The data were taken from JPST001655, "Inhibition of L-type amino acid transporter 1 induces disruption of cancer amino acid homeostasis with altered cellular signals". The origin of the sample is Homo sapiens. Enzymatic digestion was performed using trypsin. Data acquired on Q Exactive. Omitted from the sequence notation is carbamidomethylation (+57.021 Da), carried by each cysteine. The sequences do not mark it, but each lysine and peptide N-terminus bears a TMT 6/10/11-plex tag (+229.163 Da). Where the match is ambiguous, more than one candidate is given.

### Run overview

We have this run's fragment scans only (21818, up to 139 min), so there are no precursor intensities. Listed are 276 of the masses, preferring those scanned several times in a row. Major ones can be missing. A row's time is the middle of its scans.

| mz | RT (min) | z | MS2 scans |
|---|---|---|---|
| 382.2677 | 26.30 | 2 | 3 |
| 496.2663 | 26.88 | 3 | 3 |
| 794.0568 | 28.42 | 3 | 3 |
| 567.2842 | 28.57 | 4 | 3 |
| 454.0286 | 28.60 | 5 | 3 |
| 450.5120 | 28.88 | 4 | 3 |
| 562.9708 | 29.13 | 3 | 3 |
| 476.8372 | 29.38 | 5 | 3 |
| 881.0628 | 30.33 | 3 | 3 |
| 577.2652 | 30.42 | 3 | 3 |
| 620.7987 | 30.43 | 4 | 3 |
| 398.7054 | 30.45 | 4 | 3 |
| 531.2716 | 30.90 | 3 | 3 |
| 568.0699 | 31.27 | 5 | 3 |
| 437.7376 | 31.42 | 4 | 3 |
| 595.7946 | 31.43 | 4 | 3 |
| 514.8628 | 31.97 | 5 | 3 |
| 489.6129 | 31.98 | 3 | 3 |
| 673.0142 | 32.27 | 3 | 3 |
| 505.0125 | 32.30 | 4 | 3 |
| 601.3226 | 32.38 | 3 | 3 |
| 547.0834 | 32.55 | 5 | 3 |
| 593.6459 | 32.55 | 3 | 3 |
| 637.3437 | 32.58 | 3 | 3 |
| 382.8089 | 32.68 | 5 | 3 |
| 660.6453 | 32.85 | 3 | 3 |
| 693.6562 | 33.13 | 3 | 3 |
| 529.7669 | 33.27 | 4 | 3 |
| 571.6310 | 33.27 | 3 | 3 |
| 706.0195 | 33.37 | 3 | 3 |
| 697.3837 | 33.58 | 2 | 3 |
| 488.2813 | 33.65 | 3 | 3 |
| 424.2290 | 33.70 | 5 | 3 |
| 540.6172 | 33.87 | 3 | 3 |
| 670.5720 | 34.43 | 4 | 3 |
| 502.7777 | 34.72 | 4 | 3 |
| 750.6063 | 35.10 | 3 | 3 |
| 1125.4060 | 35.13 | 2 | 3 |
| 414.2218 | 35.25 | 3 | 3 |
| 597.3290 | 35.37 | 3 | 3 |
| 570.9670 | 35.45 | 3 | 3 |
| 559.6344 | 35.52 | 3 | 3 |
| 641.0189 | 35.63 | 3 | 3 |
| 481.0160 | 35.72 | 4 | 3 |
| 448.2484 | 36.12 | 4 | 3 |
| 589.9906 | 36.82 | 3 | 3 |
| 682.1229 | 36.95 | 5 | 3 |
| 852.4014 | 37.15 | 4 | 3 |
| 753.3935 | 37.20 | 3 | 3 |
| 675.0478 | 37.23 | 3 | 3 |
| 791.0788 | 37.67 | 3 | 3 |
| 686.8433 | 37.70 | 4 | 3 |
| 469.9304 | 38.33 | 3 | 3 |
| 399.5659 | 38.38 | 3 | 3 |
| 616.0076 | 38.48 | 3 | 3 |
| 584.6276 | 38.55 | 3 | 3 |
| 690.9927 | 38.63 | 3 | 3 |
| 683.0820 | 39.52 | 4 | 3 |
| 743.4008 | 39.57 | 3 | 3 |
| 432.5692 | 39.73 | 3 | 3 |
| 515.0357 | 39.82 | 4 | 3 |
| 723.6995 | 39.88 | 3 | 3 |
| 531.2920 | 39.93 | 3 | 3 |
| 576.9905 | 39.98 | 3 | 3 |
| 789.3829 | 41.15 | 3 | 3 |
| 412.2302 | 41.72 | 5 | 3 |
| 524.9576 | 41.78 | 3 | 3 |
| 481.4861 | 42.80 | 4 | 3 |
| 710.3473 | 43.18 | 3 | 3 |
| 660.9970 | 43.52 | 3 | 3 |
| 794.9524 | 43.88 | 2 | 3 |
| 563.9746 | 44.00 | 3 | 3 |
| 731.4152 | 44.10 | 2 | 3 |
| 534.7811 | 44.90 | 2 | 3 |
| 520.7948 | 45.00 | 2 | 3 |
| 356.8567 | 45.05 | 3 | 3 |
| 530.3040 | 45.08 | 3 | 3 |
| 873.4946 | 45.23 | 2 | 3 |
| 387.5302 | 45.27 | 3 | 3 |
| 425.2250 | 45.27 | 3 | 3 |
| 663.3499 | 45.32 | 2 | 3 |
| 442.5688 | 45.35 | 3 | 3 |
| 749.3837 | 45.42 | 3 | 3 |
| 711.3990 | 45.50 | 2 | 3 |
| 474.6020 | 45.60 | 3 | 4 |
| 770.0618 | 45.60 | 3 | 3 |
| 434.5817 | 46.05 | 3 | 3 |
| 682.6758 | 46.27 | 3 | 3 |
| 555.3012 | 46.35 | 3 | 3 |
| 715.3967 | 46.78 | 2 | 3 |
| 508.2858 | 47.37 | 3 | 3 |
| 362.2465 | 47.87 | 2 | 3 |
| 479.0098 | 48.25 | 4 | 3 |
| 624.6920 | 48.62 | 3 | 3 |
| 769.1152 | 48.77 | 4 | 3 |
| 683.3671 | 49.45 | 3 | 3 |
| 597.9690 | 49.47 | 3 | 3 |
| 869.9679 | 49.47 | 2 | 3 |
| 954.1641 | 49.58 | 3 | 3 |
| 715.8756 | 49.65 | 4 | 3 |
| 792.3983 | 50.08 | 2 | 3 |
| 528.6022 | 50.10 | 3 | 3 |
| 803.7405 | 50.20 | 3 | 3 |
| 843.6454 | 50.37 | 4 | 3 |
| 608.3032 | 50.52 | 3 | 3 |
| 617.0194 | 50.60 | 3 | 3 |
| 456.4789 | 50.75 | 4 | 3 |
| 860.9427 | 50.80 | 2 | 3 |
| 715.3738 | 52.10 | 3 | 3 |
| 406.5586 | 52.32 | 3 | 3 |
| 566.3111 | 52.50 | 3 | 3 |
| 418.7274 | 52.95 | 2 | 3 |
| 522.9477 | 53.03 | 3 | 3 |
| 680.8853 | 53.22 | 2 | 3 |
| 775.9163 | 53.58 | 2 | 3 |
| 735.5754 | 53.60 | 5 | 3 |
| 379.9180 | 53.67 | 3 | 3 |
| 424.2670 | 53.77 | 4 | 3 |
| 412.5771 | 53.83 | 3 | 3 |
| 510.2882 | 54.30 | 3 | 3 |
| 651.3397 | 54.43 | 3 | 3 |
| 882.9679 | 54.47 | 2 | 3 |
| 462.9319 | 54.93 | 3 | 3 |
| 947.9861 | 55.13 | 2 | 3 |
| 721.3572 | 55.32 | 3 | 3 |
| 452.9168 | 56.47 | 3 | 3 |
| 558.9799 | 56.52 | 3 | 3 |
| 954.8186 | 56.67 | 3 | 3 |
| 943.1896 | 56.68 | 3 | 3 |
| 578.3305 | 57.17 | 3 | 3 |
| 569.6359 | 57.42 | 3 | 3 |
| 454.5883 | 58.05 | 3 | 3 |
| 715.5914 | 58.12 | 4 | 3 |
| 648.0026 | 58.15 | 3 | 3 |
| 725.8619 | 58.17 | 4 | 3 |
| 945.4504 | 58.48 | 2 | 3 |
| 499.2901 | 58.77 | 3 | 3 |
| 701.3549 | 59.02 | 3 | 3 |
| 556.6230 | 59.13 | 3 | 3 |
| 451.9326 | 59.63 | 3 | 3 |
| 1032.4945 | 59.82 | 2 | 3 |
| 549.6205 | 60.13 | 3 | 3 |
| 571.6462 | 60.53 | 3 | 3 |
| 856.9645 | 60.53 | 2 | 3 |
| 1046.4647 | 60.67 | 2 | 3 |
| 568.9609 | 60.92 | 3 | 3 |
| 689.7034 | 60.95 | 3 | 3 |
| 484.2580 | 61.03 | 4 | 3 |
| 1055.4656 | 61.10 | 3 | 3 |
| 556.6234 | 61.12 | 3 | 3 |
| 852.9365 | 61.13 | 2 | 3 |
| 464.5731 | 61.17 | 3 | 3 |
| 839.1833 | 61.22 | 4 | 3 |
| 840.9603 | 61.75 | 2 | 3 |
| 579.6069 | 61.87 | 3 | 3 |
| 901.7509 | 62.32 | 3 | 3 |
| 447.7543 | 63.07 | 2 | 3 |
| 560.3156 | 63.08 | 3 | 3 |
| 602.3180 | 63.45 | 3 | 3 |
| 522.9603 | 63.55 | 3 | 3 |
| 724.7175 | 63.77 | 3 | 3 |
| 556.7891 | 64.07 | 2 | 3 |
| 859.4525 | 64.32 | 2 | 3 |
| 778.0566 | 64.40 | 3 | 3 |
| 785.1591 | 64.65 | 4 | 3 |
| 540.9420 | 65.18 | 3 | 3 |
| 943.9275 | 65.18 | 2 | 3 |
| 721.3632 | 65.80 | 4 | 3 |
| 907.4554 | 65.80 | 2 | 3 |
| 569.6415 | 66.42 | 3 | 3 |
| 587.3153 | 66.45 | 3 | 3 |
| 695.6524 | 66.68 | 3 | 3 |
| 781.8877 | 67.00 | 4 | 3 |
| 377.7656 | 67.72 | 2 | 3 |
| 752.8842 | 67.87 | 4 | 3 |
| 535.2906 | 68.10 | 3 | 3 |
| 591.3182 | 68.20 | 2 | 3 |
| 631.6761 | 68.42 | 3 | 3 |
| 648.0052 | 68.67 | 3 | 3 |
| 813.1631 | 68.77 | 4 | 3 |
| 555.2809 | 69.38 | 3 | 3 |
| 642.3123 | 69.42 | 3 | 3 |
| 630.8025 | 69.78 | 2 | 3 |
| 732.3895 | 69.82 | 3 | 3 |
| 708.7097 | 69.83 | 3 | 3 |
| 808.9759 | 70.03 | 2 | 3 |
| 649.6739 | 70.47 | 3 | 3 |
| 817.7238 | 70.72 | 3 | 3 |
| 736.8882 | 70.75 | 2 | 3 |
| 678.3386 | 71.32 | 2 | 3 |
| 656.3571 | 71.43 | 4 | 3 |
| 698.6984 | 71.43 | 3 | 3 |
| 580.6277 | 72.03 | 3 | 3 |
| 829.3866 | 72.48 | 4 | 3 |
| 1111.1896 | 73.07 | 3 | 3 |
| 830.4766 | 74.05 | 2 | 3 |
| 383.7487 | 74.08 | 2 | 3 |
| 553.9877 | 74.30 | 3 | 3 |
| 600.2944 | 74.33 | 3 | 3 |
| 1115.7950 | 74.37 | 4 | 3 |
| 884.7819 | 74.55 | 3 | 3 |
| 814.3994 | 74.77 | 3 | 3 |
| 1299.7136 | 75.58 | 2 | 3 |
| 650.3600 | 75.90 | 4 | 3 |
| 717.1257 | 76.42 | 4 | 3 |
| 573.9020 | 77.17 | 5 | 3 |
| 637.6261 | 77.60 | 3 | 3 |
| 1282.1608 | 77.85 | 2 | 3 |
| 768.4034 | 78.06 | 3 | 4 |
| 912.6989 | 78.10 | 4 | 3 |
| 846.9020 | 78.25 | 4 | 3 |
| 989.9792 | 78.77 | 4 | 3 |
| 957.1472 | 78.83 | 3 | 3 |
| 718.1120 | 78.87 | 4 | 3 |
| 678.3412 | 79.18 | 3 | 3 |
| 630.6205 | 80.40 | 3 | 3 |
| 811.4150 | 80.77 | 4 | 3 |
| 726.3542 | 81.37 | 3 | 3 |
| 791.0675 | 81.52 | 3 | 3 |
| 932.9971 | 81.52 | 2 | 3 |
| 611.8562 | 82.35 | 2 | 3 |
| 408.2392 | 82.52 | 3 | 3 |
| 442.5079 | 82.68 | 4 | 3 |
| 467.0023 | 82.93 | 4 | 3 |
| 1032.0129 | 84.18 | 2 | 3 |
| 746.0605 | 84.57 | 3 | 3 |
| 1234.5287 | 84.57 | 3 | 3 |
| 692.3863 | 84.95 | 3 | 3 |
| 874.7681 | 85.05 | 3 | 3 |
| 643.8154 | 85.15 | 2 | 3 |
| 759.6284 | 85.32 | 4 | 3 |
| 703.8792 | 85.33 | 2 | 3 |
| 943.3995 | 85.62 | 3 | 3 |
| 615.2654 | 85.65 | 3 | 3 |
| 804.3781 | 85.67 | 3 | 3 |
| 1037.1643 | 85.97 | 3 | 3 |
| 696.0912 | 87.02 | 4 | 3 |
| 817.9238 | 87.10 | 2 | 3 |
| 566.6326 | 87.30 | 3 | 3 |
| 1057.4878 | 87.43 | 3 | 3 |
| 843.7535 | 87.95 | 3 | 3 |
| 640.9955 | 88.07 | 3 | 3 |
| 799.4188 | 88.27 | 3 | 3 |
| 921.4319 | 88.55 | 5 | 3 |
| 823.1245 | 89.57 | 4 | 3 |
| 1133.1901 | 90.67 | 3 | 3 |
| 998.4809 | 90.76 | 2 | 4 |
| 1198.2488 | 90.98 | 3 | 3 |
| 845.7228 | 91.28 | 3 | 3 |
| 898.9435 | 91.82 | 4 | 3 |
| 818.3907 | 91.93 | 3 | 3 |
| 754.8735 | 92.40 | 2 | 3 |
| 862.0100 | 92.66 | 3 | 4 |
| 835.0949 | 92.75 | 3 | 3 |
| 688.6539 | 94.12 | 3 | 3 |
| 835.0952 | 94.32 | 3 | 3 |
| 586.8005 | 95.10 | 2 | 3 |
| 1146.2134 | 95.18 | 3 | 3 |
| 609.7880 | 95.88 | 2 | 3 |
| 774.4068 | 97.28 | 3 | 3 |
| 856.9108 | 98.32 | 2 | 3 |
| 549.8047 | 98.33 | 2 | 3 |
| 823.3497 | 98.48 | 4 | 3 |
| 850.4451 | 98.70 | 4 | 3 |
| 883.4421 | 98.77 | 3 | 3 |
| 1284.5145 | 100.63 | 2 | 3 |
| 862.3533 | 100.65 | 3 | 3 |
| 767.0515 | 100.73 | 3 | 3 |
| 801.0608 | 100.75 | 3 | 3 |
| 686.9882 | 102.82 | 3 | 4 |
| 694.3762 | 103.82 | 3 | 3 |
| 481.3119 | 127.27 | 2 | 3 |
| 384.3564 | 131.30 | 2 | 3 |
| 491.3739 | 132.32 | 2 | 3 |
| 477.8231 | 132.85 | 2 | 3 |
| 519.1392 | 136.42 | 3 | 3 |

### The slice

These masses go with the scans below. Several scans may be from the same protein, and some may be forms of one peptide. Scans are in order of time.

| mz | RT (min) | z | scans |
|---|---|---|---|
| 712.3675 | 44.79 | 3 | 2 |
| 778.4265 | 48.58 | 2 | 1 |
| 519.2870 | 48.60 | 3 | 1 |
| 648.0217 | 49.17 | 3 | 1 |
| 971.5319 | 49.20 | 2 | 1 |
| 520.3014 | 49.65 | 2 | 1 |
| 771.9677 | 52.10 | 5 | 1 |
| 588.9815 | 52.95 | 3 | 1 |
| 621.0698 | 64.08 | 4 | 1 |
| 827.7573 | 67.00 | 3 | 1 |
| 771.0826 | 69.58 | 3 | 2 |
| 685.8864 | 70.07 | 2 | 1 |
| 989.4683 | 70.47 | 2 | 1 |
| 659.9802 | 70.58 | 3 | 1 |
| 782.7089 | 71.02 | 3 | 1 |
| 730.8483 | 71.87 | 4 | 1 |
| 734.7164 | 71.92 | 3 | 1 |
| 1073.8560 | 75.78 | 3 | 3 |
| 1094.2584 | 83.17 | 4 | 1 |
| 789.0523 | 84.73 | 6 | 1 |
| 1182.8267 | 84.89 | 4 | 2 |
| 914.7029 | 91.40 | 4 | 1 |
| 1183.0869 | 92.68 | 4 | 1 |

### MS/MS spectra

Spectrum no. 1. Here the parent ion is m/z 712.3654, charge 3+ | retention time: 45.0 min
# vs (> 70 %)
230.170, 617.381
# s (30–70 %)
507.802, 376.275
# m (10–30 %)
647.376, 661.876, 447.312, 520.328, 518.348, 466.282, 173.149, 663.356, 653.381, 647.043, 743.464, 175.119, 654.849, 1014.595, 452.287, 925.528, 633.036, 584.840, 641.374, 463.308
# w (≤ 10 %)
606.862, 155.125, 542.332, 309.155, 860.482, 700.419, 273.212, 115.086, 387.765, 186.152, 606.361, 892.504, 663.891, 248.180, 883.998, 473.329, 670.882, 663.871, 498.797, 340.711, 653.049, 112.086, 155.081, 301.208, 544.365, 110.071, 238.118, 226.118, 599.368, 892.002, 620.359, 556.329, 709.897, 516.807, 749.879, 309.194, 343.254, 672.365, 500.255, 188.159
Best match: AKGSET[Phospho]PGAT[Phospho]PGSK
Reliability: very strong, 98%
Other possibilities: none in contention
From: Splicing factor 3B subunit 1 (SF3B1, O75533)
Peak labels: 226.118 PGA internal, 230.170 whole tag, 273.212 a1+, 301.208 b1+, 309.194 y4++, 376.275 y1+, 463.308 y2+, 466.282 b5++, 507.802 b6-H3PO4++, 520.328 y3+, 556.329 b7-H3PO4++, 584.840 b8-H3PO4++, 599.368 y4-H2O+, 617.381 y4+, 620.359 b9-H3PO4++, 700.419 y5-H3PO4+, 925.528 y8-H3PO4+, 1014.595 b6-H3PO4+

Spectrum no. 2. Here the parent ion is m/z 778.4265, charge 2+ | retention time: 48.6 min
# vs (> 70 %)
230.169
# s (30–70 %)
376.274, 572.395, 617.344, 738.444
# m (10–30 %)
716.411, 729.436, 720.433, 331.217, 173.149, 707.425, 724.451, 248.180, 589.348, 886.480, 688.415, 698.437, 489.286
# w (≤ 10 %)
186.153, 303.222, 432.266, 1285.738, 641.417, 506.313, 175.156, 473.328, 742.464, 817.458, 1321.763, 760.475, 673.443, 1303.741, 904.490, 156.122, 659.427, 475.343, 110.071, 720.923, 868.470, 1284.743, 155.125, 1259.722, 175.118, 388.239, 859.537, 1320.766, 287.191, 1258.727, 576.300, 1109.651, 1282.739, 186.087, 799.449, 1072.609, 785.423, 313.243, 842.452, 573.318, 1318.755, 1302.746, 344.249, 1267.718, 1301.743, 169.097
Best match: TTGQVTS[Phospho]PVK
Reliability: strong, 95%
Other possibilities: none in contention
From: DNA ligase 3 (LIG3, P49916)
Peak labels: 230.169 whole tag, 303.222 a1+, 331.217 b1+, 376.274 y1+, 432.266 b2+, 475.343 y2+, 489.286 b3+, 572.395 y3+, 589.348 a4+, 617.344 b4+, 641.417 y4-H3PO4+, 688.415 a5+, 716.411 b5+, 729.436 precursor-H3PO4++, 742.464 y5-H3PO4+, 799.449 b6-H2O+, 817.458 b6+, 886.480 b7-H3PO4+

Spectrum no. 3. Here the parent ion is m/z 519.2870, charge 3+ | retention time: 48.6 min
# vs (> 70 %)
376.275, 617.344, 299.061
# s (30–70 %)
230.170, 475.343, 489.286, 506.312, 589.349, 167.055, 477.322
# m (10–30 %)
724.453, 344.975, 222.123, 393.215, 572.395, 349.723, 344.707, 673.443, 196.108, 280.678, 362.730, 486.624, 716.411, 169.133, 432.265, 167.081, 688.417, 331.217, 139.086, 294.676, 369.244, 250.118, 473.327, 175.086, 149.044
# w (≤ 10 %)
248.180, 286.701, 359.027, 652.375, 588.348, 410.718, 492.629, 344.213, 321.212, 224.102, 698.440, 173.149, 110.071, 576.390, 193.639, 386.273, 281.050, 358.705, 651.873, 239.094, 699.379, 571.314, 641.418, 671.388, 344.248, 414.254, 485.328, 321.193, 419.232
Same neutral mass as scan 2, at another charge and at about the same time. Recurring here: scan 2's b1+, b2+, b3+, b4+, b5+, y1+, y2+ and y3+.
Best match: TTGQVTS[Phospho]PVK
Reliability: very strong, 98%
Other possibilities: none in contention
From: DNA ligase 3 (LIG3, P49916)
Peak labels: 230.170 whole tag, 286.701 y3++, 321.212 y4-H3PO4++, 331.217 b1+, 376.275 y1+, 414.254 b2-H2O+, 432.265 b2+, 475.343 y2+, 486.624 precursor-H3PO4+++, 489.286 b3+, 572.395 y3+, 589.349 a4+, 617.344 b4+, 641.418 y4-H3PO4+, 688.417 a5+, 699.379 b5-NH3+, 716.411 b5+

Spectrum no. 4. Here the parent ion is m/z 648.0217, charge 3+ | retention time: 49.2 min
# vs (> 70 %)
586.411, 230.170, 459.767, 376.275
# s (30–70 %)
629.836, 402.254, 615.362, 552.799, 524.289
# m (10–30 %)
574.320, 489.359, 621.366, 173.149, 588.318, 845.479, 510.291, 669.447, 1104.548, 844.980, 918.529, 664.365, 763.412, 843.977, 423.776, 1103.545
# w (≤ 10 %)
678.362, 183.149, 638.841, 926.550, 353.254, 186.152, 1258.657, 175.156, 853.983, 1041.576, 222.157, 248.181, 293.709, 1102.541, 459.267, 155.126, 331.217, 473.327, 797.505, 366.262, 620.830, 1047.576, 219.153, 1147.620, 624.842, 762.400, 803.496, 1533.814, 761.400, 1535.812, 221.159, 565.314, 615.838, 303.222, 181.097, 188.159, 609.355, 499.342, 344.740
Best match: TKDDEGAT[Phospho]PIK
Reliability: very strong, 99%
Other possibilities: none in contention
From: Ubiquitin carboxyl-terminal hydrolase 34 (USP34, Q70CQ2)
Peak labels: 230.170 whole tag, 293.709 y3++, 303.222 a1+, 331.217 b1+, 344.740 b2++, 376.275 y1+, 402.254 b3++, 459.767 b4++, 489.359 y2+, 524.289 b5++, 552.799 b6++, 586.411 y3+, 588.318 b7++, 615.362 precursor-H3PO4+++, 629.836 b8-H3PO4++, 669.447 y4-H3PO4+, 678.362 b9-H3PO4++, 797.505 y6-H3PO4+, 803.496 b3+, 918.529 b4+, 926.550 y7-H3PO4+, 1041.576 y8-H3PO4+, 1047.576 b5+, 1258.657 b8-H3PO4+

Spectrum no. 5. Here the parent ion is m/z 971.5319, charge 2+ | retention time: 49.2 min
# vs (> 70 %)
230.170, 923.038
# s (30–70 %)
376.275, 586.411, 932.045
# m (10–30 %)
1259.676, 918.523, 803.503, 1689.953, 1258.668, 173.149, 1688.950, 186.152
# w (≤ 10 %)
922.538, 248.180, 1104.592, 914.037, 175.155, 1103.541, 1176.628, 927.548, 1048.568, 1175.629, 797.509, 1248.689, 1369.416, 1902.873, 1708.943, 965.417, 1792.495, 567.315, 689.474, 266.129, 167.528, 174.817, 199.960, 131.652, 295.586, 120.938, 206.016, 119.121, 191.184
The same neutral mass as scan 4, in a different charge state and at about the same time. Recurring here: that scan's b3+, b4+, y1+ and y3+.
Best match: TKDDEGAT[Phospho]PIK
Reliability: very strong, 99%
Other possibilities: none in contention
From: Ubiquitin carboxyl-terminal hydrolase 34 (USP34, Q70CQ2)
Peak labels: 230.170 whole tag, 376.275 y1+, 586.411 y3+, 797.509 y6-H3PO4+, 803.503 b3+, 918.523 b4+, 922.538 precursor-H3PO4++, 1104.592 b6+, 1175.629 b7+, 1176.628 b7+ M+1, 1258.668 b8-H3PO4+

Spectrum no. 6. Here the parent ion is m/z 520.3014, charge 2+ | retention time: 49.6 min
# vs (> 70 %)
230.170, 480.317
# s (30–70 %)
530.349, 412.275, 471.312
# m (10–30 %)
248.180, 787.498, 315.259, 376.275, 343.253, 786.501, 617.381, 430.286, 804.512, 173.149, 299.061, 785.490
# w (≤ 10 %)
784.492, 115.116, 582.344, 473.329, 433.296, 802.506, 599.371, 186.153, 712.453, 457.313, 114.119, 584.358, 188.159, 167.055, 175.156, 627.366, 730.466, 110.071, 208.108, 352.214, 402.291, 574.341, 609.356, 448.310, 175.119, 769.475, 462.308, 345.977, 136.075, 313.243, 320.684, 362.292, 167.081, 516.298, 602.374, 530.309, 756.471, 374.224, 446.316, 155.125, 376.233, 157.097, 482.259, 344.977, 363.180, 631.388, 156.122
Best match: no reliable match

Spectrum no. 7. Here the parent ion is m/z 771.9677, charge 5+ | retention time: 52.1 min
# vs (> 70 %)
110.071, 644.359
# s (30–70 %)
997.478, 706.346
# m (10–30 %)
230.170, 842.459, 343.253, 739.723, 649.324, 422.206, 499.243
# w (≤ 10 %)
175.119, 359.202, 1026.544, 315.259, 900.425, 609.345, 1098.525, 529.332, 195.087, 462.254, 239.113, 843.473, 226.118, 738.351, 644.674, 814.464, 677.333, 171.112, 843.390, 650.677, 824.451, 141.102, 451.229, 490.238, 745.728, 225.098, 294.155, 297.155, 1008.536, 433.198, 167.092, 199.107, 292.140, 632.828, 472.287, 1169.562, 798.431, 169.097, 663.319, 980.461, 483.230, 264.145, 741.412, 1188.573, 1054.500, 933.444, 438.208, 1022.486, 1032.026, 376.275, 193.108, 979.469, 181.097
Best match: IWDPTPSHTPAGAAT[Phospho]PGRGDTPGHATPGHGGATSSAR
Reliability: weak, 55%
Other possibilities: IWDPTPSHT[Phospho]PAGAATPGRGDTPGHATPGHGGATSSAR, very weak, 20%; IWDPTPSHTPAGAATPGRGDT[Phospho]PGHATPGHGGATSSAR, very weak, 10%
Same sequence; the site is what is uncertain.
From: Splicing factor 3B subunit 1 (SF3B1, O75533)
Peak labels under the best match: 110.071 H immonium, 141.102 PA-CO internal, 167.092 GH-CO internal, 169.097 PA internal, 171.112 PT-CO internal, 175.119 y1+, 181.097 PT-H2O internal, 195.087 GH internal, 199.107 PT internal, 225.098 SH internal, 226.118 PAG internal, 230.170 whole tag, 239.113 HT internal, 292.140 PGH internal, 297.155 PAGA internal, 315.259 a1+, 343.253 b1+, 422.206 y9++, 483.230 PGRGD internal, 490.238 y11-H2O++, 499.243 y11++, 529.332 b2+, 632.828 b9++, 644.359 b3+, 649.324 y7+, 706.346 y8+, 741.412 b4+, 814.464 a5+, 824.451 b5-H2O+, 842.459 b5+, 900.425 y10+, 979.469 y11-H2O+, 980.461 y11-NH3+, 997.478 y11+, 1008.536 b7-H2O+, 1022.486 y22++, 1026.544 b7+, 1098.525 y12+, 1169.562 y13+

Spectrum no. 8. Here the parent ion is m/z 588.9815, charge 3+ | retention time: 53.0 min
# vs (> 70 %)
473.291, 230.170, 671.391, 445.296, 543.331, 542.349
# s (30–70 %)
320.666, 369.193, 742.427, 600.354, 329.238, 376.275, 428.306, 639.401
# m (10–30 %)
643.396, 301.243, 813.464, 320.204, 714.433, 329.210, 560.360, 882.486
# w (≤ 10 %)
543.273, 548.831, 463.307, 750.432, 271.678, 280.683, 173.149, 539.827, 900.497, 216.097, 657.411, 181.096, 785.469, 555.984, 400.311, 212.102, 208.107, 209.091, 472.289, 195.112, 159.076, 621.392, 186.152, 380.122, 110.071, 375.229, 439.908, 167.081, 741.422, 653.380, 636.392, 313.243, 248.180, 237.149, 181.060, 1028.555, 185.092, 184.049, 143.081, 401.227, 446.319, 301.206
Best match: VVN[Deamidated]GAAASQPPS[Phospho]K
Reliability: moderate, 65%
Other possibilities: none in contention
From: Splicing factor 3B subunit 1 (SF3B1, O75533), if the peptide is right
Peak labels: 143.081 AA internal, 159.076 AS internal, 195.112 PP internal, 216.097 SQ internal, 230.170 whole tag, 271.678 y3-H3PO4++, 301.243 a1+, 320.204 y4-H3PO4++, 320.666 y3++, 329.238 b1+, 369.193 y4++, 376.275 y1+, 400.311 a2+, 428.306 b2+, 445.296 y2-H3PO4+, 542.349 y3-H3PO4+, 543.273 y2+, 543.331 b3+, 600.354 b4+, 639.401 y4-H3PO4+, 643.396 a5+, 653.380 b5-H2O+, 671.391 b5+, 714.433 a6+, 742.427 b6+, 785.469 a7+, 813.464 b7+, 882.486 b8-H2O+, 900.497 b8+, 1028.555 b9+

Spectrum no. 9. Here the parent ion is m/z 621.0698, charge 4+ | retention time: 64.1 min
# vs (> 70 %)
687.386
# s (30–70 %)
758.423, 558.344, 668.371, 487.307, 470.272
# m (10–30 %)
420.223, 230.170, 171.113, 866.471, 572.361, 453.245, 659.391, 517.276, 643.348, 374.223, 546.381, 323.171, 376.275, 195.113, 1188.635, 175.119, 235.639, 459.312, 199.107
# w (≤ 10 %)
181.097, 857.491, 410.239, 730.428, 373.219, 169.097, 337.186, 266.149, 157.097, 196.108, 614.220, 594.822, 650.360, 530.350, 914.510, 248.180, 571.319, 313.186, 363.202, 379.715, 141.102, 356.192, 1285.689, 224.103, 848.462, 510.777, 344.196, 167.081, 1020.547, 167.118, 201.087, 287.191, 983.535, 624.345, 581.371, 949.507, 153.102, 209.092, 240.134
Best match: GSLAEAVGSPPPAAT[Phospho]PTPTPPTR
Reliability: very strong, 98%
Other possibilities: none in contention
From: Epsin-1 (EPN1, Q9Y6I3)
Peak labels: 141.102 PA-CO internal, 157.097 VG internal, 167.118 PP-CO internal, 169.097 PA internal, 171.113 AV internal, 175.119 y1+, 181.097 PT-H2O internal, 195.113 PP internal, 199.107 PT internal, 201.087 AE internal, 230.170 whole tag, 235.639 y4++, 240.134 PAA internal, 266.149 PPA internal, 287.191 b1+, 337.186 PPAA internal, 356.192 y3-NH3+, 363.202 PPPA internal, 373.219 y3+, 374.223 b2+, 453.245 y4-NH3+, 459.312 a3+, 470.272 y4+, 487.307 b3+, 510.777 y10-H3PO4++, 530.350 a4+, 558.344 b4+, 571.319 y5+, 594.822 y12-H3PO4++, 643.348 y13-H3PO4++, 650.360 y6-H2O+, 659.391 a5+, 668.371 y6+, 687.386 b5+, 730.428 a6+, 758.423 b6+, 848.462 y8-H2O+, 857.491 b7+, 866.471 y8+, 914.510 b8+, 949.507 y9-H3PO4+, 983.535 b9-H2O+, 1020.547 y10-H3PO4+, 1188.635 y12-H3PO4+, 1285.689 y13-H3PO4+

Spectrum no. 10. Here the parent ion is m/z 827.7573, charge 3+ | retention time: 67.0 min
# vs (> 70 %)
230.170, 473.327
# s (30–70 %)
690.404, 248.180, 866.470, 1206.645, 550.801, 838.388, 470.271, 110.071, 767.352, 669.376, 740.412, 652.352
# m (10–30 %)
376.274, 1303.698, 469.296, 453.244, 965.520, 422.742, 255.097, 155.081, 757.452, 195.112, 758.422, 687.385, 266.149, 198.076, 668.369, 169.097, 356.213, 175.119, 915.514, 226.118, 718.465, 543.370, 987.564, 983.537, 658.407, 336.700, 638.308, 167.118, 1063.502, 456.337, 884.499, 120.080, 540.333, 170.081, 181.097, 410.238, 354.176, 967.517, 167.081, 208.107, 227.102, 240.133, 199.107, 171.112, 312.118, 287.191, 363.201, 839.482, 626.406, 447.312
Same neutral mass as scan 9, at another charge, but 3 min later. A modification may sit on another residue here, which would move the fragments between the two sites. Recurring here: scan 9's b1+, y1+, y4+, y6+ and y8+.
Best match: GS[Phospho]LAEAVGSPPPAATPTPTPPTR
Reliability: very strong, 99%
Other possibilities: none in contention
From: Epsin-1 (EPN1, Q9Y6I3)
Peak labels: 175.119 y1+, 230.170 whole tag, 240.133 PAA internal, 266.149 PPA internal, 287.191 b1+, 356.213 b2-H3PO4+, 363.201 PPPA internal, 453.244 y4-NH3+, 469.296 b3-H3PO4+, 470.271 y4+, 540.333 b4-H3PO4+, 638.308 b4+, 652.352 y13++, 668.369 y6+, 669.376 b5-H3PO4+, 740.412 b6-H3PO4+, 767.352 b5+, 838.388 b6+, 839.482 b7-H3PO4+, 866.470 y8+, 967.517 y9+, 983.537 b9-H3PO4+, 1063.502 b9-H2O+, 1206.645 y12+, 1303.698 y13+

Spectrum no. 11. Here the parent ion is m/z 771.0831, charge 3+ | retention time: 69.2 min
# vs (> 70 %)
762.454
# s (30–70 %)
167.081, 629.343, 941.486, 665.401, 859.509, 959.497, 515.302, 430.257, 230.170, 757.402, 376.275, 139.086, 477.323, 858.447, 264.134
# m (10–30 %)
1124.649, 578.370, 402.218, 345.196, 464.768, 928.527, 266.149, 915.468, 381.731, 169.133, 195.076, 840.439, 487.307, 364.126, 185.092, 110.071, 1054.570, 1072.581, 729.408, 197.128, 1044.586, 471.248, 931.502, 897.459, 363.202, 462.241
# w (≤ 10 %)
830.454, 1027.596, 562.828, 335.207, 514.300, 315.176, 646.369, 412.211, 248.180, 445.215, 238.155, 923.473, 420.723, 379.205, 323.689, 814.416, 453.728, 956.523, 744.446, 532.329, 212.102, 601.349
Best match: DGINIRQTCNLIFSLCR via the M+2 peak
Reliability: very weak, 30%
Other possibilities: none in contention
From: Ubiquitin carboxyl-terminal hydrolase 34 (USP34, Q70CQ2), if the peptide is right
Peak labels: 230.170 whole tag, 345.196 b1+, 402.218 b2+, 487.307 a3+, 515.302 b3+, 601.349 a4+, 629.343 b4+

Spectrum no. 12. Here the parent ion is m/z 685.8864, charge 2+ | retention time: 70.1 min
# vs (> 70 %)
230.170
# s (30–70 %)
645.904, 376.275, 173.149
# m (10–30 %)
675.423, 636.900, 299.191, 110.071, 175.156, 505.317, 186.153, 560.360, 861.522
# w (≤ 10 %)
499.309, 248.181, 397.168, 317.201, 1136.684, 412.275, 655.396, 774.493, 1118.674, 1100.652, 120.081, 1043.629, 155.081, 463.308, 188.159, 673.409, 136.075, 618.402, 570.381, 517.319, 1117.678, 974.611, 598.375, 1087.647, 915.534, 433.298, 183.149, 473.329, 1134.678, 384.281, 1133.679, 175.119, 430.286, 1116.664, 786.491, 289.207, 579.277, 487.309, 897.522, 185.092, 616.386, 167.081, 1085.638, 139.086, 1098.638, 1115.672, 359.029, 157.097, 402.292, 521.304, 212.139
Best match: S[Phospho]LSVGLEK
Reliability: very strong, 99%
Other possibilities: none in contention
From: Centrobin (CNTROB, Q8N137)
Peak labels: 230.170 whole tag, 376.275 y1+, 397.168 b1+, 412.275 b2-H3PO4+, 487.309 y2-H2O+, 499.309 b3-H3PO4+, 505.317 y2+, 579.277 b3-H2O+, 598.375 b4-H3PO4+, 618.402 y3+, 636.900 precursor-H3PO4++, 655.396 b5-H3PO4+, 675.423 y4+, 774.493 y5+, 861.522 y6+, 897.522 b7-H3PO4+, 974.611 y7+

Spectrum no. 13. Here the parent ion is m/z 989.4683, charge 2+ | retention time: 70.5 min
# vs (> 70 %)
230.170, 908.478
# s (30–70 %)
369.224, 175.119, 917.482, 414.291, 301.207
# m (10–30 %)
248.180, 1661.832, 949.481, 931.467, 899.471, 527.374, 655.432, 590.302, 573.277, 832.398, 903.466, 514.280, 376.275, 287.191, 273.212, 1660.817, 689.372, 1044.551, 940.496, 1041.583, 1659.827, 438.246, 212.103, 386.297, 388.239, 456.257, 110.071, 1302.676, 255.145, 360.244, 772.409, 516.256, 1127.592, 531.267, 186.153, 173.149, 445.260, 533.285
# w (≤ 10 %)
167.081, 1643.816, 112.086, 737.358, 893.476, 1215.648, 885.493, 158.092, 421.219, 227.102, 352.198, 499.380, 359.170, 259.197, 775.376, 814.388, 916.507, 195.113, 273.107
Best match: GTGS[Phospho]SSSGVLM[Oxidation]VGPNFR
Reliability: weak, 60%
Other possibilities: GTGSS[Phospho]SSGVLM[Oxidation]VGPNFR, very weak, 20%; GTGSSS[Phospho]SGVLM[Oxidation]VGPNFR, very weak, 10%; GTGSSSS[Phospho]GVLM[Oxidation]VGPNFR, very weak, 10%
Same sequence; the site is what is uncertain.
From: Casein kinase I isoform gamma-3 (CSNK1G3, Q9Y6M4)
Peak labels under the best match: 112.086 R-NH3 immonium, 158.092 y1-NH3+, 175.119 y1+, 230.170 whole tag, 259.197 a1+, 287.191 b1+, 359.170 PNF internal, 360.244 a2+, 388.239 b2+, 445.260 b3+, 514.280 b4-H3PO4+, 516.256 y4-NH3+, 533.285 y4+, 573.277 y5-NH3+, 590.302 y5+, 689.372 y6+, 772.409 y7-CH4SO+, 775.376 b7-H3PO4+, 832.398 b8-H3PO4+, 885.493 y8-CH4SO+, 931.467 b9-H3PO4+, 1041.583 y10-CH4SO+, 1044.551 b10-H3PO4+, 1215.648 y12-CH4SO+, 1302.676 y13-CH4SO+

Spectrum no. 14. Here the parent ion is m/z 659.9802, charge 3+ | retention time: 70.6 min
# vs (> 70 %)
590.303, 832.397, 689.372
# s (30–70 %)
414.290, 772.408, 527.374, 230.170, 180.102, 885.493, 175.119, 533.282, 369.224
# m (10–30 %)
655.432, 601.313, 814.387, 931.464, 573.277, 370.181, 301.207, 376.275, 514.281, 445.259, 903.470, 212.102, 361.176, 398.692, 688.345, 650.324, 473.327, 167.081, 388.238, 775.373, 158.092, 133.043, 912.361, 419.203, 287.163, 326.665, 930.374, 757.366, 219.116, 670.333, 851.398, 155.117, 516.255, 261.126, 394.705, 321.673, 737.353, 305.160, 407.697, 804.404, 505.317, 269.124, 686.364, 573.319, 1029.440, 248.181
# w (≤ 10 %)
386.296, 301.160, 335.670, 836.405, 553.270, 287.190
Best match: GTGS[Phospho]SSSGVLM[Oxidation]VGPNFR
Reliability: moderate, 75%
Other possibilities: GTGSS[Phospho]SSGVLM[Oxidation]VGPNFR, very weak, 20%
Same sequence; the site is what is uncertain.
From: Casein kinase I isoform gamma-3 (CSNK1G3, Q9Y6M4)
Peak labels under the best match: 158.092 y1-NH3+, 175.119 y1+, 212.102 PN internal, 230.170 whole tag, 261.126 LM[Oxidation] internal, 269.124 GPN internal, 287.190 b1+, 305.160 y2-NH3+, 388.238 b2+, 419.203 y3-NH3+, 445.259 b3+, 514.281 b4-H3PO4+, 516.255 y4-NH3+, 533.282 y4+, 573.277 y5-NH3+, 590.303 y5+, 601.313 b5-H3PO4+, 688.345 b6-H3PO4+, 689.372 y6+, 772.408 y7-CH4SO+, 775.373 b7-H3PO4+, 832.397 b8-H3PO4+, 836.405 y7+, 885.493 y8-CH4SO+, 912.361 b8-H2O+, 930.374 b8+, 931.464 b9-H3PO4+, 1029.440 b9+

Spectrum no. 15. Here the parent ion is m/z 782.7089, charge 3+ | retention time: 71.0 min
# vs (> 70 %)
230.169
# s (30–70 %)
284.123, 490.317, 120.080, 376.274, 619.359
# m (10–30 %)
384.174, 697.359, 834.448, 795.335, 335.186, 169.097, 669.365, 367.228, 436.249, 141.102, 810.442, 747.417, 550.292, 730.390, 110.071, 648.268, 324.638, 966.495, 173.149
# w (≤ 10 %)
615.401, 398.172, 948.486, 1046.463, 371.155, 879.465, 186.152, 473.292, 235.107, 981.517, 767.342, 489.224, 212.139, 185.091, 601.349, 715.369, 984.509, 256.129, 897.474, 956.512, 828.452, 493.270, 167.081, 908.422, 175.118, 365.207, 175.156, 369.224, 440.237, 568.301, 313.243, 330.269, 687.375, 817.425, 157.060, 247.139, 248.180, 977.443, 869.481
Best match: HS[Phospho]GGFLSSPADFSQENK
Reliability: very strong, 99%
Other possibilities: none in contention
From: Lysine-specific demethylase 3B (KDM3B, Q7LBC6)
Peak labels: 110.071 H immonium, 120.080 F immonium, 141.102 PA-CO internal, 167.081 SP-H2O internal, 169.097 PA internal, 185.091 SP internal, 230.169 whole tag, 235.107 FS internal, 247.139 b3-H3PO4++, 256.129 SPA internal, 284.123 PAD internal, 324.638 b4++, 365.207 y4-H2O++, 367.228 b1+, 371.155 SPAD internal, 376.274 y1+, 398.172 b5++, 436.249 b2-H3PO4+, 473.292 y2-NH3+, 489.224 b7-H2O++, 490.317 y2+, 493.270 b3-H3PO4+, 550.292 b4-H3PO4+, 601.349 y3-H2O+, 619.359 y3+, 648.268 b4+, 697.359 b5-H3PO4+, 730.390 y4-NH3+, 747.417 y4+, 767.342 a5+, 795.335 b5+, 810.442 b6-H3PO4+, 817.425 y5-NH3+, 834.448 y5+, 897.474 b7-H3PO4+, 908.422 b6+, 977.443 b7-H2O+, 981.517 y6+, 984.509 b8-H3PO4+

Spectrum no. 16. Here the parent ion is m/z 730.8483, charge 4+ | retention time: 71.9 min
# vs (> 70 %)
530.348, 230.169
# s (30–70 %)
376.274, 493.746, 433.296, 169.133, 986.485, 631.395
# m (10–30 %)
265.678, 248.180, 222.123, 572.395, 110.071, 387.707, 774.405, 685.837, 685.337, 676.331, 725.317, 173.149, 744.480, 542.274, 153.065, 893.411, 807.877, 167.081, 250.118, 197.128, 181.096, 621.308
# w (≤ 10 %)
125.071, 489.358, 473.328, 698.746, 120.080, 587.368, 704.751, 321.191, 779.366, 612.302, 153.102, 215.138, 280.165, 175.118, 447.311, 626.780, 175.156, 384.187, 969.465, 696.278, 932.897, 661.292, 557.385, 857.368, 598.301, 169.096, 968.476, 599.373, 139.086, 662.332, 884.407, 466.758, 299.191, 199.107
Best match: SRWDET[Phospho]PASQMGGST[Phospho]PVLTPGK
Reliability: moderate, 80%
Other possibilities: SRWDET[Phospho]PASQMGGS[Phospho]TPVLTPGK, very weak, 20%
Same sequence; the site is what is uncertain.
From: Splicing factor 3B subunit 1 (SF3B1, O75533)
Peak labels under the best match: 169.096 PA internal, 169.133 PV-CO internal, 181.096 TP-H2O internal, 197.128 PV internal, 199.107 TP internal, 215.138 LT internal, 230.169 whole tag, 265.678 y3++, 321.191 b3-H2O++, 376.274 y1+, 384.187 PASQ internal, 387.707 b4++, 433.296 y2+, 493.746 b6-H3PO4++, 530.348 y3+, 542.274 b7-H3PO4++, 621.308 b9-H3PO4++, 626.780 b8++, 631.395 y4+, 661.292 b9-H2O++, 685.337 b10-H3PO4++, 685.837 b10-H3PO4++ M+1, 725.317 b10-H2O++, 744.480 y5+, 774.405 b4+, 779.366 b12-H3PO4++, 807.877 b13-H3PO4++, 986.485 b6-H3PO4+

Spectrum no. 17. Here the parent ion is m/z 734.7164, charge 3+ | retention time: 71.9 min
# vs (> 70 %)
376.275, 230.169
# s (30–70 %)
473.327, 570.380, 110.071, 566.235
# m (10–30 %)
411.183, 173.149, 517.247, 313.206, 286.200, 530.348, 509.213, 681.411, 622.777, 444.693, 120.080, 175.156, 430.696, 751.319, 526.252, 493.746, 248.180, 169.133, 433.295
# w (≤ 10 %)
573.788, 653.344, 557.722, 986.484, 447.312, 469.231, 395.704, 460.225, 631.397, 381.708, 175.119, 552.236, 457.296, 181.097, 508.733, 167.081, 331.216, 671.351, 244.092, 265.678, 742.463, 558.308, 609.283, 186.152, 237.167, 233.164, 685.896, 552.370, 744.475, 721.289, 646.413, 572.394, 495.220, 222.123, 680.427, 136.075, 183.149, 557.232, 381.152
Best match: T[Phospho]PENHENLFLQPPK
Reliability: very strong, 99%
Other possibilities: none in contention
From: Lysine-specific demethylase 3B (KDM3B, Q7LBC6)
Peak labels: 110.071 H immonium, 120.080 F immonium, 230.169 whole tag, 237.167 y2++, 244.092 EN internal, 376.275 y1+, 381.152 ENH internal, 395.704 b5-H3PO4++, 411.183 b1+, 444.693 b5++, 460.225 b6-H3PO4++, 473.327 y2+, 509.213 b6++, 517.247 b7-H3PO4++, 552.370 y3-H2O+, 557.232 b7-H2O++, 557.722 b7-NH3++, 566.235 b7++, 570.380 y3+, 573.788 b8-H3PO4++, 609.283 a3+, 622.777 b8++, 653.344 b4-H3PO4+, 680.427 y4-H2O+, 681.411 y4-NH3+, 721.289 PENHEN internal, 751.319 b4+

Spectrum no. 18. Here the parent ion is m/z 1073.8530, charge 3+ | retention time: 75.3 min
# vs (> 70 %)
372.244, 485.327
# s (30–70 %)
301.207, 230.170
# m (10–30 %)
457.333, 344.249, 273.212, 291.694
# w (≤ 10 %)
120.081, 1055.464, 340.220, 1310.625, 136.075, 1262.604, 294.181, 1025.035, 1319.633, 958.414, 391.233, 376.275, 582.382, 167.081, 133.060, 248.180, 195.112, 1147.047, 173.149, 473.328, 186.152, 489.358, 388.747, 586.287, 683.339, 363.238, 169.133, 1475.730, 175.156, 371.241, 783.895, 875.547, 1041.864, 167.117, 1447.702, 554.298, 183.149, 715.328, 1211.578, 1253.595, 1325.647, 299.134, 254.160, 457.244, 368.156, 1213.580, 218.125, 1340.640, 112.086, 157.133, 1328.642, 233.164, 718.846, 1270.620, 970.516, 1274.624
Best match: none found

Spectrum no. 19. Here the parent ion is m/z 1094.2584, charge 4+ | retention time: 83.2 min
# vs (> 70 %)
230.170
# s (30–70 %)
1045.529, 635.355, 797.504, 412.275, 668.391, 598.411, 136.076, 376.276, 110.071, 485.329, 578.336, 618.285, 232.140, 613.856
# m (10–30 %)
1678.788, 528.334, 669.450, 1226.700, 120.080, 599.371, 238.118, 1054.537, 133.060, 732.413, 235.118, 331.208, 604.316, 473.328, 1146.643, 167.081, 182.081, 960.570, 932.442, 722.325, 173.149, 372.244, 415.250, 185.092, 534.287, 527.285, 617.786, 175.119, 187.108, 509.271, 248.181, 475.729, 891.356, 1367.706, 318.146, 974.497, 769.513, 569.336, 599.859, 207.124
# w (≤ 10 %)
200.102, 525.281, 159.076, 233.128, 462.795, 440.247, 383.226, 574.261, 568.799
Best match: AALLAQYADVTDEEDEADEKDDS[Phospho]GATTM[Oxidation]NIGSDK via the M+2 peak
Reliability: very weak, 25%
Other possibilities: AALLAQYADVT[Phospho]DEEDEADEKDDSGATTM[Oxidation]NIGSDK via the M+2 peak, very weak, 25%; AALLAQYADVTDEEDEADEKDDSGAT[Phospho]TM[Oxidation]NIGSDK via the M+2 peak, very weak, 20%; AALLAQYADVTDEEDEADEKDDSGATT[Phospho]M[Oxidation]NIGSDK via the M+2 peak, very weak, 15%
Same sequence; the site is what is uncertain.
From: Coiled-coil domain-containing protein 43 (CCDC43, Q96MW1)
Peak labels under the best match: 136.076 Y immonium, 230.170 whole tag, 372.244 b2+, 376.276 y1+, 485.329 b3+, 578.336 y3+, 598.411 b4+, 635.355 y4+, 669.450 b5+, 769.513 a6+, 797.504 b6+, 960.570 b7+, 1146.643 b9+

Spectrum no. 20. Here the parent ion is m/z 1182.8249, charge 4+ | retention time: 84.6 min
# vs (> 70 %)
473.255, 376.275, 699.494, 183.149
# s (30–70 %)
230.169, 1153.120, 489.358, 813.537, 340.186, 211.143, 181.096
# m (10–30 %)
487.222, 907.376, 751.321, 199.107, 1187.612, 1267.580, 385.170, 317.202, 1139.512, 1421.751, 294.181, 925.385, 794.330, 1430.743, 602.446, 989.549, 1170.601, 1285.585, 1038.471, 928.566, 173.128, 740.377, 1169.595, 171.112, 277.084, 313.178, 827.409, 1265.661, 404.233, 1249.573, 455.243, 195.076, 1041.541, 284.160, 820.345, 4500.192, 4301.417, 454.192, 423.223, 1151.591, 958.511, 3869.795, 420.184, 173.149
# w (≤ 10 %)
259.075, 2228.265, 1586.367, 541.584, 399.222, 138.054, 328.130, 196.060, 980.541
Best match: SSS[Phospho]PTSSLTQPIEM[Oxidation]PTLSSS[Phospho]PTEERPTVGPGQQDNPLLK
Reliability: weak, 50%
Other possibilities: SSS[Phospho]PTSSLTQPIEM[Oxidation]PTLS[Phospho]SSPTEERPTVGPGQQDNPLLK, very weak, 15%; SSS[Phospho]PTSSLTQPIEM[Oxidation]PTLSS[Phospho]SPTEERPTVGPGQQDNPLLK, very weak, 10%; SSS[Phospho]PTSSLTQPIEM[Oxidation]PT[Phospho]LSSSPTEERPTVGPGQQDNPLLK, very weak, 10%
Same sequence; the site is what is uncertain.
From: Lysine-specific demethylase 3B (KDM3B, Q7LBC6)
Peak labels under the best match: 171.112 PT-CO internal, 181.096 PT-H2O internal, 183.149 PI-CO internal, 199.107 PT internal, 211.143 PI internal, 230.169 whole tag, 259.075 EM[Oxidation]-H2O internal, 277.084 EM[Oxidation] internal, 317.202 b1+, 340.186 PIE internal, 376.275 y1+, 399.222 PTLS internal, 404.233 b2+, 473.255 b3-H3PO4+, 487.222 PIEM[Oxidation] internal, 489.358 y2+, 602.446 y3+, 699.494 y4+, 751.321 b5-H2O+, 813.537 y5+, 925.385 b7-H2O+, 928.566 y6+, 958.511 b8-H3PO4+, 980.541 y16-H2O++, 989.549 y16++, 1038.471 b8-H2O+, 1139.512 b9-H2O+, 1153.120 y19++, 1187.612 b10-H3PO4+, 1267.580 b10-H2O+, 1285.585 b10+

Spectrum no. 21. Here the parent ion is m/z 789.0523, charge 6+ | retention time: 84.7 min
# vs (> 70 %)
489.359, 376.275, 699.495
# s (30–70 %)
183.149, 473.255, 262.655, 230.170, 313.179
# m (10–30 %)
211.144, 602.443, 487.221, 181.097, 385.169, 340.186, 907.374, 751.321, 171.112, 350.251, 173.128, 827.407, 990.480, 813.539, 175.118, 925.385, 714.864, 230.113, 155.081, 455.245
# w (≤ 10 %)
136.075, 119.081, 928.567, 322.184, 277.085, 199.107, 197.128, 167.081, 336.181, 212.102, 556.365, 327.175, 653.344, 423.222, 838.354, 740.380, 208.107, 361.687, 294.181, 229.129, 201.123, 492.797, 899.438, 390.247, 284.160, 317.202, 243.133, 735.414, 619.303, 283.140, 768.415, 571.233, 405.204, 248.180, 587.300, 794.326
Best match: SSS[Phospho]PTS[Phospho]SLTQPIEM[Oxidation]PTLSSSPTEERPTVGPGQQDNPLLK via the M+1 peak
Reliability: very weak, 20%
Other possibilities: SSS[Phospho]PTSS[Phospho]LTQPIEM[Oxidation]PTLSSSPTEERPTVGPGQQDNPLLK via the M+1 peak, very weak, 15%; SSS[Phospho]PTSSLTQPIEM[Oxidation]PTLSSS[Phospho]PTEERPTVGPGQQDNPLLK via the M+1 peak, very weak, 10%; SSS[Phospho]PTSSLT[Phospho]QPIEM[Oxidation]PTLSSSPTEERPTVGPGQQDNPLLK via the M+1 peak, very weak, 5%
Same sequence; the site is what is uncertain.
From: Lysine-specific demethylase 3B (KDM3B, Q7LBC6), if the peptide is right
Peak labels under the best match: 212.102 GPG internal, 230.170 whole tag, 283.140 PGQ internal, 317.202 b1+, 340.186 PIE internal, 350.251 y4++, 376.275 y1+, 473.255 b3-H3PO4+, 487.221 PIEM[Oxidation] internal, 489.359 y2+, 571.233 b3+, 602.443 y3+, 699.495 y4+, 751.321 b5-H2O+, 813.539 y5+, 838.354 b6-H3PO4+, 925.385 b7-H3PO4+, 928.567 y6+

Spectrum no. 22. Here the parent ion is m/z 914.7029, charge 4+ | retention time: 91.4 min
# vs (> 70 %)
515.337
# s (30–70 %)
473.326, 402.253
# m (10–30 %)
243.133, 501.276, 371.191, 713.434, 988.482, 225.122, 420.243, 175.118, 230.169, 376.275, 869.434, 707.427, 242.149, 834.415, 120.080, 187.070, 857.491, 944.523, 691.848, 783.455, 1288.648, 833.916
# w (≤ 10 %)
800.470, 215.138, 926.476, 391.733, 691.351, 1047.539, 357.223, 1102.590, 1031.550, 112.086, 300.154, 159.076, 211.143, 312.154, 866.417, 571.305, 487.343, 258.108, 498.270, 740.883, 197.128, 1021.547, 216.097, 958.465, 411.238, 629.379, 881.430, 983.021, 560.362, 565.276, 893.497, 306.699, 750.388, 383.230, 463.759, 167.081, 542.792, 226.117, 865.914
Best match: TALPTSGSSAGELELLAGEVPARS[Phospho]PGAFDM[Oxidation]SGVR
Reliability: strong, 85%
Other possibilities: TALPTSGSSAGELELLAGEVPARSPGAFDM[Oxidation]S[Phospho]GVR, very weak, 5%
Same sequence; the site is what is uncertain.
From: Epsin-1 (EPN1, Q9Y6I3)
Peak labels under the best match: 112.086 R-NH3 immonium, 120.080 F immonium, 175.118 y1+, 216.097 SAG internal, 226.117 PGA internal, 230.169 whole tag, 242.149 LAG internal, 258.108 AGE internal, 300.154 GEL internal, 371.191 AGEL internal, 383.230 ALPT internal, 402.253 b2+, 487.343 a3+, 501.276 y5-CH4SO+, 515.337 b3+, 565.276 y5+, 713.434 b5+, 800.470 b6+, 857.491 b7+, 865.914 y17-H3PO4++, 866.417 y17-H3PO4++ M+1, 944.523 b8+, 988.482 y10-CH4SO+, 1031.550 b9+, 1102.590 b10+, 1288.648 b12+

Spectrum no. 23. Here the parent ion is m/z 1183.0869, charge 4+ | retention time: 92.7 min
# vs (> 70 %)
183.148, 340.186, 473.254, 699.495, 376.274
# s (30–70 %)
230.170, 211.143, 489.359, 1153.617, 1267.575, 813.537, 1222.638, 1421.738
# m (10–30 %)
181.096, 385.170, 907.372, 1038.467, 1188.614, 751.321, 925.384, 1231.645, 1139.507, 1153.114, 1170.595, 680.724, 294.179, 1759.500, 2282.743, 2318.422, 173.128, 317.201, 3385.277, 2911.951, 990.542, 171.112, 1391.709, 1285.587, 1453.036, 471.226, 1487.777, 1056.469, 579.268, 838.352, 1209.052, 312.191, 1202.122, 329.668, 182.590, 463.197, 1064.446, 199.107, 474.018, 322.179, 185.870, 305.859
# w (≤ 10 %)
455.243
Best match: SSS[Phospho]PTS[Phospho]SLTQPIEM[Oxidation]PTLSSSPTEERPTVGPGQQDNPLLK via the M+1 peak
Reliability: very weak, 35%
Other possibilities: SSS[Phospho]PT[Phospho]SSLTQPIEM[Oxidation]PTLSSSPTEERPTVGPGQQDNPLLK via the M+1 peak, very weak, 15%; SSS[Phospho]PTSS[Phospho]LTQPIEM[Oxidation]PTLSSSPTEERPTVGPGQQDNPLLK via the M+1 peak, very weak, 15%; SS[Phospho]SPTS[Phospho]SLTQPIEM[Oxidation]PTLSSSPTEERPTVGPGQQDNPLLK via the M+1 peak, very weak, 5%
Same sequence; the site is what is uncertain.
From: Lysine-specific demethylase 3B (KDM3B, Q7LBC6), if the peptide is right
Peak labels under the best match: 230.170 whole tag, 294.179 PTL-H2O internal, 312.191 PTL internal, 317.201 b1+, 340.186 PIE internal, 376.274 y1+, 473.254 b3-H3PO4+, 489.359 y2+, 699.495 y4+, 751.321 b5-H2O+, 813.537 y5+, 838.352 b6-H3PO4+, 925.384 b7-H3PO4+, 1038.467 b8-H3PO4+, 1139.507 b9-H3PO4+, 1153.114 y19++, 1153.617 y19++ M+1, 1231.645 y21-NH3++, 1267.575 b10-H3PO4+

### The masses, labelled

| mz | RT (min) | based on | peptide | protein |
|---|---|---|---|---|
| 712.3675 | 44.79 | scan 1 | AKGSET[Phospho]PGAT[Phospho]PGSK | SF3B1 |
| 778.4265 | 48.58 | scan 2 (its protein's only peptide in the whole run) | TTGQVTS[Phospho]PVK | LIG3 (rests on one peptide) |
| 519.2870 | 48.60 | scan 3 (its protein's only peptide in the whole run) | TTGQVTS[Phospho]PVK | LIG3 (rests on one peptide) |
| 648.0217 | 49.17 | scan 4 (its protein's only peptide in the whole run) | TKDDEGAT[Phospho]PIK | USP34 (rests on one peptide) |
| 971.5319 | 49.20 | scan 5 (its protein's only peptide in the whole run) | TKDDEGAT[Phospho]PIK | USP34 (rests on one peptide) |
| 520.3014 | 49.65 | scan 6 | no label | - |
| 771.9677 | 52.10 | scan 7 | IWDPTPSHTPAGAAT[Phospho]PGRGDTPGHATPGHGGATSSAR (site uncertain) | SF3B1 |
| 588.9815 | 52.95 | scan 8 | VVN[Deamidated]GAAASQPPS[Phospho]K (uncertain) | SF3B1, if the peptide is right |
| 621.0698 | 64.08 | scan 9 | GSLAEAVGSPPPAAT[Phospho]PTPTPPTR | EPN1 |
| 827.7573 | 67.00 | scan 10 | GS[Phospho]LAEAVGSPPPAATPTPTPPTR | EPN1 |
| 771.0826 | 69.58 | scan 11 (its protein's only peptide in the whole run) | DGINIRQTCNLIFSLCR via the M+2 peak (only a guess) | USP34, if the peptide is right (rests on one peptide) |
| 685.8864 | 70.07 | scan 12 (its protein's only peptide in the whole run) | S[Phospho]LSVGLEK | CNTROB (rests on one peptide) |
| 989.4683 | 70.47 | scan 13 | GTGS[Phospho]SSSGVLM[Oxidation]VGPNFR (site uncertain) | CSNK1G3 |
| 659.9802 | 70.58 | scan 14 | GTGS[Phospho]SSSGVLM[Oxidation]VGPNFR (site uncertain) | CSNK1G3 |
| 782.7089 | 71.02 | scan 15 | HS[Phospho]GGFLSSPADFSQENK | KDM3B |
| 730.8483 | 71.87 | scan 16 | SRWDET[Phospho]PASQMGGST[Phospho]PVLTPGK (site uncertain) | SF3B1 |
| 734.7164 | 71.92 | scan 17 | T[Phospho]PENHENLFLQPPK | KDM3B |
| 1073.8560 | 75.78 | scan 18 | no label | - |
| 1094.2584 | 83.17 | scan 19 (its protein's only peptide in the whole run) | AALLAQYADVTDEEDEADEKDDS[Phospho]GATTM[Oxidation]NIGSDK via the M+2 peak (site uncertain) | CCDC43 (rests on one peptide) |
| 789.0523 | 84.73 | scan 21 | SSS[Phospho]PTS[Phospho]SLTQPIEM[Oxidation]PTLSSSPTEERPTVGPGQQDNPLLK via the M+1 peak (only a guess) | KDM3B, if the peptide is right |
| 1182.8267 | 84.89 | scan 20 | SSS[Phospho]PTSSLTQPIEM[Oxidation]PTLSSS[Phospho]PTEERPTVGPGQQDNPLLK (site uncertain) | KDM3B |
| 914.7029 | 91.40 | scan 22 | TALPTSGSSAGELELLAGEVPARS[Phospho]PGAFDM[Oxidation]SGVR (site uncertain) | EPN1 |
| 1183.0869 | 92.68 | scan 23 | SSS[Phospho]PTS[Phospho]SLTQPIEM[Oxidation]PTLSSSPTEERPTVGPGQQDNPLLK via the M+1 peak (only a guess) | KDM3B, if the peptide is right |

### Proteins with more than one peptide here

- Scans 1, 7 and 16: 3 peptides of Splicing factor 3B subunit 1 (SF3B1, O75533). These scans cover residues 239-289 and 336-357 of its 1304 residues. Scan 8 may belong here too.
- Scans 9, 10 and 22: 2 peptides of Epsin-1 (EPN1, Q9Y6I3). These scans cover residues 412-468 of its 576 residues.
- Scans 15, 17 and 20: 3 peptides of Lysine-specific demethylase 3B (KDM3B, Q7LBC6). These scans cover residues 614-627, 725-763 and 772-788 of its 1761 residues. Scans 21 and 23 may belong here too.